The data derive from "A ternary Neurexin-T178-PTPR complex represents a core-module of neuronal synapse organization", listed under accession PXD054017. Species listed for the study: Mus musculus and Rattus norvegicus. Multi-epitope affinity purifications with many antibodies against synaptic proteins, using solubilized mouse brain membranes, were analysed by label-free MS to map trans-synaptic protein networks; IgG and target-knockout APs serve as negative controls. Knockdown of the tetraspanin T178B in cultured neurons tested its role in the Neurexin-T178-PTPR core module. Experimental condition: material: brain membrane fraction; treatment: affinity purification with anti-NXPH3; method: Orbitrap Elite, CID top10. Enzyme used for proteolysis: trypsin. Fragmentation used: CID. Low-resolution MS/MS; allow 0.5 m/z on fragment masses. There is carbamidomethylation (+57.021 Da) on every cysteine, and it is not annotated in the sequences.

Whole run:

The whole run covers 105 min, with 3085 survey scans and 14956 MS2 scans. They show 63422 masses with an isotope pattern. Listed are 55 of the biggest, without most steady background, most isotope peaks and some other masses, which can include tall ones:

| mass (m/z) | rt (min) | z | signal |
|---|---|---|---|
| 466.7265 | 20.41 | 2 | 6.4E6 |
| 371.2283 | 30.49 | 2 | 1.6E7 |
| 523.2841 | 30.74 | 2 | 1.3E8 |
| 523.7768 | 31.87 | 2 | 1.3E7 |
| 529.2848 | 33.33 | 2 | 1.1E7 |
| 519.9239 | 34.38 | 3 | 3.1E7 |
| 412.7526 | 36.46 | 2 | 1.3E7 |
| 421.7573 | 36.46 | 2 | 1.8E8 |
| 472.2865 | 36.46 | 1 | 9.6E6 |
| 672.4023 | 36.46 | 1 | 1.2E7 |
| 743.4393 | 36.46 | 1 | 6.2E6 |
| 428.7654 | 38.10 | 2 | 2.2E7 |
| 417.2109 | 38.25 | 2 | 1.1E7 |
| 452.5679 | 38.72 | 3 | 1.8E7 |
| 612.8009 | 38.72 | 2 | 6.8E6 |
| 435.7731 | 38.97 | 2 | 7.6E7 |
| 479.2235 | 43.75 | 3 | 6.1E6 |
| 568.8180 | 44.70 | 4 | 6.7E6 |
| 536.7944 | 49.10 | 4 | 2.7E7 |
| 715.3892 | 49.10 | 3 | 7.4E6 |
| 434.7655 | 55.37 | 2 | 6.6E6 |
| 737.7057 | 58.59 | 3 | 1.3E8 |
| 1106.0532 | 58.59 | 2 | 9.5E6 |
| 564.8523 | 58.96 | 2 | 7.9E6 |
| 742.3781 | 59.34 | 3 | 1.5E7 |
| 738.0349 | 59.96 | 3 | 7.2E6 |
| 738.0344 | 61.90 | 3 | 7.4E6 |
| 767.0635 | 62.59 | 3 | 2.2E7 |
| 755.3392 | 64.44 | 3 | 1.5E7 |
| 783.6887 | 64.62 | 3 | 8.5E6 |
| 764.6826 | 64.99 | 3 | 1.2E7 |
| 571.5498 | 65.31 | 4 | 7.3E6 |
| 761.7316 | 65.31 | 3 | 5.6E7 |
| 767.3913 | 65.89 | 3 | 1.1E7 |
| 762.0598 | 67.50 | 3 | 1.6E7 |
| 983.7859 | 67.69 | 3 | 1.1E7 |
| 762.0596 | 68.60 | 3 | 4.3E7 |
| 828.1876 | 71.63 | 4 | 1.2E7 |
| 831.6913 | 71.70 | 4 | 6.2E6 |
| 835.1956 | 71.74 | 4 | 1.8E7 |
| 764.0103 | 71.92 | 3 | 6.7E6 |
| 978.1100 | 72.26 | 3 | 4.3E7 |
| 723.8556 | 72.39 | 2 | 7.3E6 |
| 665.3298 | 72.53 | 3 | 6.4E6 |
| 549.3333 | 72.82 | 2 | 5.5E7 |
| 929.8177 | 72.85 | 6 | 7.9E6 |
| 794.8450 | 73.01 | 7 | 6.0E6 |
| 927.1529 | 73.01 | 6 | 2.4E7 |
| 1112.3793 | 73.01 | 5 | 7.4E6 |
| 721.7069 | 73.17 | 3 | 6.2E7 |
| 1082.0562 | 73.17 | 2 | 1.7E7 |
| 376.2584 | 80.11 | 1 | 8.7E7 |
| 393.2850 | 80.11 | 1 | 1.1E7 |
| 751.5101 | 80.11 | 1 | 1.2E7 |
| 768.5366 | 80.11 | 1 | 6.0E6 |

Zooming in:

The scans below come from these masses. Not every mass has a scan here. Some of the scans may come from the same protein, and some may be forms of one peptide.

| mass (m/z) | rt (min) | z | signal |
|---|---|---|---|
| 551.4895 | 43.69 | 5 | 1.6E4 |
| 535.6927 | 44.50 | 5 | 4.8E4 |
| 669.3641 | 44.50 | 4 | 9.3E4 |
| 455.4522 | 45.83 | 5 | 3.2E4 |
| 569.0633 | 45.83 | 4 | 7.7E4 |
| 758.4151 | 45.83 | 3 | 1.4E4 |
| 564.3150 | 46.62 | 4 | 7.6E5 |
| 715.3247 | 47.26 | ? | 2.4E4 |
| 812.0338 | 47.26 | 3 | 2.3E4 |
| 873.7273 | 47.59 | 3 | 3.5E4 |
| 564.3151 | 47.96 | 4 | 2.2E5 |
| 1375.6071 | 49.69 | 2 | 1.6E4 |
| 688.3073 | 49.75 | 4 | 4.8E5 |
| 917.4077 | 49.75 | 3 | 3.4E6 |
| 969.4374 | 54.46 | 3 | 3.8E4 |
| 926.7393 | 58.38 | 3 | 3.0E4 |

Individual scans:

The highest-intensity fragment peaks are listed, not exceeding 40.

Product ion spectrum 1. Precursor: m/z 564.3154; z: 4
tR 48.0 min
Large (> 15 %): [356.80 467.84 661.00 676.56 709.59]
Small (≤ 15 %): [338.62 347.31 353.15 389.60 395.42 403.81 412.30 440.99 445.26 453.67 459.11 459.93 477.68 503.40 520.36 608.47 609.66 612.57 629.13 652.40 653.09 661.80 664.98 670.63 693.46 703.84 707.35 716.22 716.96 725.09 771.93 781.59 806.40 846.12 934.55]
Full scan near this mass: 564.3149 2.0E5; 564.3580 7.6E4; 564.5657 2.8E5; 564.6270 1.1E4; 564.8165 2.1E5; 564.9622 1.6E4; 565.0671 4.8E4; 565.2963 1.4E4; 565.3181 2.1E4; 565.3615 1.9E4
Interpreted peaks:
ion	m/z
y6^2	356.80
y11^2	612.57
y12^2	661.00
y12^3	440.99
y13^2	725.09
y14^2	781.59
y15^2	846.12
y19^3	676.56
y20^3	709.59
b7	693.46
b8	806.40
b9	934.55
b9^2	467.84
b12^2	608.47
b13^2	664.98
b15^2	771.93
y19-H2O^3	670.63
ID: KVAAGHELQPLAIVDQRPSS[-18.0106]R - 40%; or KVAAGHELQPLAIVDQRPS[-18.0106]SR - 40%; or something unlisted - 20%
From: Gap junction alpha-1 protein (Gja1, P23242)

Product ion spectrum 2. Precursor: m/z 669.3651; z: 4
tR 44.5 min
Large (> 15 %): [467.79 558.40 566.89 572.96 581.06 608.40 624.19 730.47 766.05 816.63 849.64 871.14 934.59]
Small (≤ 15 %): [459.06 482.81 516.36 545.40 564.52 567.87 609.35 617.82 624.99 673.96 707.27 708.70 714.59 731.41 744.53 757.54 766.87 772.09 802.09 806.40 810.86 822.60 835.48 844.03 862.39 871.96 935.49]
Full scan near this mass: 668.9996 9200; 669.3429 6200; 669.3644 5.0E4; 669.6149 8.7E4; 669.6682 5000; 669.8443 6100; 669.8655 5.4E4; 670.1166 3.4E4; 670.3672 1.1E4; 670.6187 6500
Interpreted peaks:
ion	m/z
y10^2	566.89
y12^2	673.96
y13^2	730.47
y14^2	766.05
y15^2	822.60
y16^2	871.14
y16^3	581.06
y23^3	816.63
y24^3	849.64
b6	564.52
b8	806.40
b9	934.59
b9^2	467.79
b10^2	516.36
b11^2	572.96
b12^2	608.40
b14^2	714.59
b15^2	772.09
y5-H2O or b16^3	558.40
b9 iso1	935.49
ID: KVAAGHELQPLAIVDQ[+0.9840]RPSSRASSR - 65%; or KVAAGHELQPLAIVDQR[+0.9840]PSSRASSR - 10%; or KVAAGHELQPLAIVDQRPSSR[+0.9840]ASSR - 10%
From: Gap junction alpha-1 protein (Gja1, P23242)

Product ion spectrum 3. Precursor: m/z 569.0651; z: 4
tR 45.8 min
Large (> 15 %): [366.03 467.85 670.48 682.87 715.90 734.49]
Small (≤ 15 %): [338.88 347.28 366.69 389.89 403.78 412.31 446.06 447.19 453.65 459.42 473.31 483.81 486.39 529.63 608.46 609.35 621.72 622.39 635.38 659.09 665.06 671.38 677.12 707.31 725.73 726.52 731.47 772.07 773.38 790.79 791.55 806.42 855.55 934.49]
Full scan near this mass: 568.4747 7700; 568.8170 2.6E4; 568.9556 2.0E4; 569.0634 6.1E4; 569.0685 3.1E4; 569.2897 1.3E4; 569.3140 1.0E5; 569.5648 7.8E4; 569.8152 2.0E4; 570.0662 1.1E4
Interpreted peaks:
ion	m/z
y6	731.47
y6^2	366.03
y12^2	670.48
y12^3	447.19
y13^2	734.49
y15^2	855.55
y19^3	682.87
y20^3	715.90
b8	806.42
b9	934.49
b9^2	467.85
b12^2	608.46
b13^2	665.06
b15^2	772.07
ID: KVAAGHELQPLAIVDQ[+0.9840]RPSSR - 85%; or something unlisted - 15%
From: Gap junction alpha-1 protein (Gja1, P23242)

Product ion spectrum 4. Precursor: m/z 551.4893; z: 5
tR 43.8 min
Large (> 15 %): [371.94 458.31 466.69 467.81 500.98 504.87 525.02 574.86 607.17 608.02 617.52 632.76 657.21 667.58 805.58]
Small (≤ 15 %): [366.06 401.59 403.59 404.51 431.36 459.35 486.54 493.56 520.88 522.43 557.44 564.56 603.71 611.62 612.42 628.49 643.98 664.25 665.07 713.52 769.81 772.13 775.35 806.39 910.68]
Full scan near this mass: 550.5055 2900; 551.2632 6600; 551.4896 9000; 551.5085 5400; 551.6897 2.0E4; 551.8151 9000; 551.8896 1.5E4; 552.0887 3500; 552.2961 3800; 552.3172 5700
Interpreted peaks:
ion	m/z
y12^2	713.52
y13^2	769.81
y14^2	805.58
y16^2	910.68
b8^2	403.59
b13^2	665.07
b15^2	772.13
y16-H3PO4^3 or y15^3	574.86
ID: KVAAGHELQPLAIVDQRPSSRASS[+79.9663]R - 25%; or KVAAGHELQPLAIVDQRPSS[+79.9663]RASSR - 25%; or KVAAGHELQPLAIVDQRPSSRAS[+79.9663]SR - 20%; or KVAAGHELQPLAIVDQRPS[+79.9663]SRASSR - 20%
From: Gap junction alpha-1 protein (Gja1, P23242)

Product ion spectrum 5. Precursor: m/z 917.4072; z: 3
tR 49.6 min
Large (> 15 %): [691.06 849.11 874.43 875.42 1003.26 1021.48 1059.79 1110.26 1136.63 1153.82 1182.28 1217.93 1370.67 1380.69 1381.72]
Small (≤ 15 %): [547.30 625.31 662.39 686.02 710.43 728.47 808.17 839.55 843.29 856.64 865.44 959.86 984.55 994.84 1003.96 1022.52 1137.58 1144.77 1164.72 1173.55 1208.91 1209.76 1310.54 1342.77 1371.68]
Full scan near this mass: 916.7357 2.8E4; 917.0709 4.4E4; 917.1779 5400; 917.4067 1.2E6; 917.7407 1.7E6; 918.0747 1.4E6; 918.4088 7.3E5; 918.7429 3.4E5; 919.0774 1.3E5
Interpreted peaks:
ion	m/z
y5	547.30
y6	662.39
y8	874.43
y9	1021.48
y10	1136.63
y12	1380.69
y12^2	691.06
y17^2	959.86
y18^2	1003.26
y19^2	1059.79
y20^2	1110.26
y21^2	1153.82
y22^2	1182.28
y23^2	1217.93
y25^2	1310.54
b14	1370.67
b14^2	686.02
b16^2	808.17
b17^2	865.44
y21-H2O^2	1144.77
b8-H2O	728.47
b17-H2O^2	856.64
y8 iso1	875.42
y9 iso1	1022.52
y10 iso1	1137.58
b14 iso1	1371.68
y12 iso1	1381.72
ID: MGQAGSTISNSHAQPFDFPDDSQNAK - 99%
From: Gap junction alpha-1 protein (Gja1, P23242)

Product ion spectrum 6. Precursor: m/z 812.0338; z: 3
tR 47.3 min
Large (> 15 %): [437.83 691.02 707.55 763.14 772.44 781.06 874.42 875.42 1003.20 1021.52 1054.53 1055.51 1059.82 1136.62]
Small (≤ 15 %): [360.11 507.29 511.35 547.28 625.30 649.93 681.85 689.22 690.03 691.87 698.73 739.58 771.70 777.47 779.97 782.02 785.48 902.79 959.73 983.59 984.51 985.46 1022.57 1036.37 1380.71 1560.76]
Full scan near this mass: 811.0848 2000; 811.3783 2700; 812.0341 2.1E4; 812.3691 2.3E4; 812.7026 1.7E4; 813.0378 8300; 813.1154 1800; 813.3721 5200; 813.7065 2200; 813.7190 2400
Compared with scan 5, this peptide measures about 316.12 Da lighter. Shared peaks include scan 5's y8, y9, y10, y12, y12^2, y17^2, y18^2 and y19^2. Shifted by that mass, divided by the ion's charge: that scan's b14 to 1054.53 (b11 here), b16^2 to 649.93 (b13^2 here), b17^2 to 707.55 (b14^2 here).
Interpreted peaks:
ion	m/z
y5	547.28
y7	777.47
y8	874.42
y8^2	437.83
y9	1021.52
y9^2	511.35
y10	1136.62
y12	1380.71
y12^2	691.02
y16^2	902.79
y17^2	959.73
y18^2	1003.20
y19^2	1059.82
b11	1054.53
b13^2	649.93
b14^2	707.55
b15	1560.76
b15^2	781.06
y12-H2O^2	681.85
b14-H2O^2 or b14-NH3^2	698.73
y8 iso1	875.42
y9 iso1	1022.57
b11 iso1	1055.51
ID: AGSTISNSHAQPFDFPDDSQNAK - 90%
From: Gap junction alpha-1 protein (Gja1, P23242)

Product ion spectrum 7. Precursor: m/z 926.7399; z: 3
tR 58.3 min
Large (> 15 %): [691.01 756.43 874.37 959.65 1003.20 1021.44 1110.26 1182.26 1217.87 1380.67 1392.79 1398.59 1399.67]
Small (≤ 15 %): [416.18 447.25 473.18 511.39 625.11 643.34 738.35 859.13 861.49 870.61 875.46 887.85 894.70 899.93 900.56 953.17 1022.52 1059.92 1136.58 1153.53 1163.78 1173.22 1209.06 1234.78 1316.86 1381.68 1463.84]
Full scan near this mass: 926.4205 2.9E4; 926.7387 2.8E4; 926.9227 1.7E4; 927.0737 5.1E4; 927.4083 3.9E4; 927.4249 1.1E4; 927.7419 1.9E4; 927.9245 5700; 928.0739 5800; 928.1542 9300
Against scan 5, the neutral mass is about 28.00 Da heavier. Shared peaks include that scan's y12, y17^2, y18^2, y19^2, y20^2, y21^2, y22^2 and y23^2. Moved by the same mass: that scan's b14 to 1398.59.
Interpreted peaks:
ion	m/z
y8	874.37
y9	1021.44
y9^2	511.39
y10	1136.58
y12	1380.67
y15^2	859.13
y17^2	959.65
y18^2	1003.20
y19^2	1059.92
y20^2	1110.26
y21^2	1153.53
y22^2	1182.26
y23^2	1217.87
b4	416.18
b5	473.18
b9	861.49
b14	1398.59
b18^2	953.17
b25^2	1316.86
y22-H2O^2	1173.22
b7-H2O	643.34
b8-H2O	756.43
b17-H2O^2	870.61
y12^2 or b14-H2O^2	691.01
y8 iso1	875.46
y9 iso1	1022.52
y12 iso1	1381.68
b14 iso1	1399.67
ID: [+27.9949]-MGQAGSTISNSHAQPFDFPDDSQNAK - 85%; or something unlisted - 15%
From: Gap junction alpha-1 protein (Gja1, P23242)

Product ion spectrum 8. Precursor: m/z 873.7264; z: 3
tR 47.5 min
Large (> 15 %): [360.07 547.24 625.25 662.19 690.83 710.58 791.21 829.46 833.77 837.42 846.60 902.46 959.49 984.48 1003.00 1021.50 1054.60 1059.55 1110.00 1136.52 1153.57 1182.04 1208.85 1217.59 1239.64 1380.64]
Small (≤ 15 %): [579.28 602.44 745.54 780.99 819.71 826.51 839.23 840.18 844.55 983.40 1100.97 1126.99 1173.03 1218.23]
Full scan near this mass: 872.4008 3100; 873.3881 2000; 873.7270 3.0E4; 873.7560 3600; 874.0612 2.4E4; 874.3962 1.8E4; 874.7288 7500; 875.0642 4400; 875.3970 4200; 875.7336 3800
Relative to scan 5, the neutral mass is about 131.04 Da lighter. The peaks in common include that scan's y12^2, y17^2, y18^2, y19^2, y20^2, y21^2, y22^2 and y23^2. Shifted by that mass: that scan's b14 to 1239.64 (b13 here).
Interpreted peaks:
ion	m/z
y5	547.24
y9	1021.50
y10	1136.52
y12	1380.64
y12^2	690.83
y16^2	902.46
y17^2	959.49
y18^2	1003.00
y19^2	1059.55
y20^2	1110.00
y21^2	1153.57
y22^2	1182.04
y23^2	1217.59
b13	1239.64
y22-H2O^2	1173.03
ID: GQAGSTISNSHAQPFDFPDDSQNAK - 99%
From: Gap junction alpha-1 protein (Gja1, P23242)

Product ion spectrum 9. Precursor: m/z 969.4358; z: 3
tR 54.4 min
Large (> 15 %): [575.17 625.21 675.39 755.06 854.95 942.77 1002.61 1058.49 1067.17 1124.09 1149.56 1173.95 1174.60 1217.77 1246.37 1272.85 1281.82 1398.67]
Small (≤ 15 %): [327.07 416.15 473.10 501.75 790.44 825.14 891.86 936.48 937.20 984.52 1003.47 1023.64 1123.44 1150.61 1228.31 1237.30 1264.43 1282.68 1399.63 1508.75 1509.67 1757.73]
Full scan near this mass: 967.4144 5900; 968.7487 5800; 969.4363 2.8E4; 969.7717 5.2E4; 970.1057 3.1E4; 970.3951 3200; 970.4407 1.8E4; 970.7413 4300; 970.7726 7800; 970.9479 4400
Compared with scan 7, this peptide measures about 128.09 Da heavier. Recurring here: scan 7's b4, b5 and b14. Moved by the same mass, divided by the ion's charge: that scan's y8 to 1002.61 (y9 here), y9 to 1149.56 (y10 here), y12 to 1508.75 (y13 here), y17^2 to 1023.64 (y18^2 here), y18^2 to 1067.17 (y19^2 here).
Interpreted peaks:
ion	m/z
y6	675.39
y7	790.44
y9	1002.61
y9^2	501.75
y10	1149.56
y13	1508.75
y13^2	755.06
y18^2	1023.64
y19^2	1067.17
y20^2	1123.44
y21^2	1173.95
y22^2	1217.77
y23^2	1246.37
y24^2	1281.82
b4	416.15
b5	473.10
b14	1398.67
b17	1757.73
y9-H2O	984.52
y23-H2O^2	1237.30
b3-H2O	327.07
y24-H2O^2 or b24-NH3^2	1272.85
y9 iso1	1003.47
y10 iso1	1150.61
b14 iso1	1399.63
y13 iso1	1509.67
ID: [+27.9949]-MGQAGSTISNSHAQPFDFPDDSQNAKK - 85%; or something unlisted - 15%
From: Gap junction alpha-1 protein (Gja1, P23242)

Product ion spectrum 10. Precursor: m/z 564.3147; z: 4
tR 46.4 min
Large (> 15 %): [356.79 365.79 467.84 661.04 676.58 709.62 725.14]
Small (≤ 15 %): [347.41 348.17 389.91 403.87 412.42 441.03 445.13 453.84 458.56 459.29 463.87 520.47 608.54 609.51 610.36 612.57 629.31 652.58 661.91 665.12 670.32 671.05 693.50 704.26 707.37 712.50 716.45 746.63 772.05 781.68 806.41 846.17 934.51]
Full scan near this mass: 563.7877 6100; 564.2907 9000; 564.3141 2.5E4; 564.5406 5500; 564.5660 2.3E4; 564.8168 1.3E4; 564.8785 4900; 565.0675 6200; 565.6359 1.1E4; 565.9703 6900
Interpreted peaks:
ion	m/z
y6	712.50
y6^2	356.79
y8^2	463.87
y9^2	520.47
y11^2	612.57
y12^2	661.04
y12^3	441.03
y13^2	725.14
y14^2	781.68
y15^2	846.17
y19^3	676.58
y20^3	709.62
b7	693.50
b8	806.41
b8^2	403.87
b9	934.51
b9^2	467.84
b12^2	608.54
b15^2	772.05
ID: KVAAGHELQPLAIVDQRPS[-18.0106]SR - 30%; or KVAAGHELQPLAIVDQRPSS[-18.0106]R - 30%; or KVAAGHELQPLAIVD[-18.0106]QRPSSR - 20%; or something unlisted - 20%
From: Gap junction alpha-1 protein (Gja1, P23242)

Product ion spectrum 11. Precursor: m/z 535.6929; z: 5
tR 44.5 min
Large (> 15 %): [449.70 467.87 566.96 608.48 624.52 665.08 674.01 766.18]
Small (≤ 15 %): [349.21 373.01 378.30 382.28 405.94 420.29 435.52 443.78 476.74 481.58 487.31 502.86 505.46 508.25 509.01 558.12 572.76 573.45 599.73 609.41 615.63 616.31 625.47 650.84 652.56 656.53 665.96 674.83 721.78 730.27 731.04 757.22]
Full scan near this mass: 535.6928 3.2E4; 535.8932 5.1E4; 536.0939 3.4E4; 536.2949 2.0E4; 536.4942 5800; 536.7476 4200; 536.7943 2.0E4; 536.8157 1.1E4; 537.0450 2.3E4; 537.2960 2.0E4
Interpreted peaks:
ion	m/z
y3	349.21
y4	420.29
y10^2	566.96
y11^2	624.52
y12^2	674.01
y12^3	449.70
y13^2	730.27
y13^3	487.31
y14^2	766.18
b9^2	467.87
b11^2	572.76
b12^2	608.48
b12^3	405.94
b13^2	665.08
b14^3	476.74
b13^3 or y12-H2O^3	443.78
ID: KVAAGHELQPLAIVDQRPSSR[+0.9840]ASSR - 15%; or KVAAGHELQPLAIVDQ[+0.9840]RPSSRASSR - 10%; or KVAAGHELQPLAIVDQR[+0.9840]PSSRASSR - 10%; or something unlisted - 65%
From: Gap junction alpha-1 protein (Gja1, P23242), if the peptide is right

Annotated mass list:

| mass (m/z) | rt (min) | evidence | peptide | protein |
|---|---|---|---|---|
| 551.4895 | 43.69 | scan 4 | KVAAGHELQPLAIVDQRPSSRASS[+79.9663]R (site uncertain) | Gja1 |
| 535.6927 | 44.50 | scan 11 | KVAAGHELQPLAIVDQRPSSR[+0.9840]ASSR (only a guess) | Gja1, if the peptide is right |
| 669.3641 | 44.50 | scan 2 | KVAAGHELQPLAIVDQ[+0.9840]RPSSRASSR (site uncertain) | Gja1 |
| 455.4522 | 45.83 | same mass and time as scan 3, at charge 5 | KVAAGHELQPLAIVDQ[+0.9840]RPSSR | Gja1 |
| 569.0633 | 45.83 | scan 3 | KVAAGHELQPLAIVDQ[+0.9840]RPSSR | Gja1 |
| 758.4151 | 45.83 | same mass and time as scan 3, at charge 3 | KVAAGHELQPLAIVDQ[+0.9840]RPSSR | Gja1 |
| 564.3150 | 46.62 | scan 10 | KVAAGHELQPLAIVDQRPS[-18.0106]SR (site uncertain) | Gja1 |
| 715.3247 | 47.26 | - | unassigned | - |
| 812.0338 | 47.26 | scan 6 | AGSTISNSHAQPFDFPDDSQNAK | Gja1 |
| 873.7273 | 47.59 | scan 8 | GQAGSTISNSHAQPFDFPDDSQNAK | Gja1 |
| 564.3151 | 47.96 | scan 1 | KVAAGHELQPLAIVDQRPSS[-18.0106]R (site uncertain) | Gja1 |
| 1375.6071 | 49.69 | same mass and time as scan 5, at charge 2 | MGQAGSTISNSHAQPFDFPDDSQNAK | Gja1 |
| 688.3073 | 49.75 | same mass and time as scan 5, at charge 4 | MGQAGSTISNSHAQPFDFPDDSQNAK | Gja1 |
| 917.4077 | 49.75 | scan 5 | MGQAGSTISNSHAQPFDFPDDSQNAK | Gja1 |
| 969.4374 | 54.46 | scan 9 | [+27.9949]-MGQAGSTISNSHAQPFDFPDDSQNAKK | Gja1 |
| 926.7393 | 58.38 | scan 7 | [+27.9949]-MGQAGSTISNSHAQPFDFPDDSQNAK | Gja1 |

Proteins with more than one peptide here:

- Scans 1, 2, 3, 4, 5, 6, 7, 8, 9 and 10: 6 peptides of Gap junction alpha-1 protein (Gja1, P23242). These scans cover residues 320-370 of its 382 residues. Scan 11 may belong here too.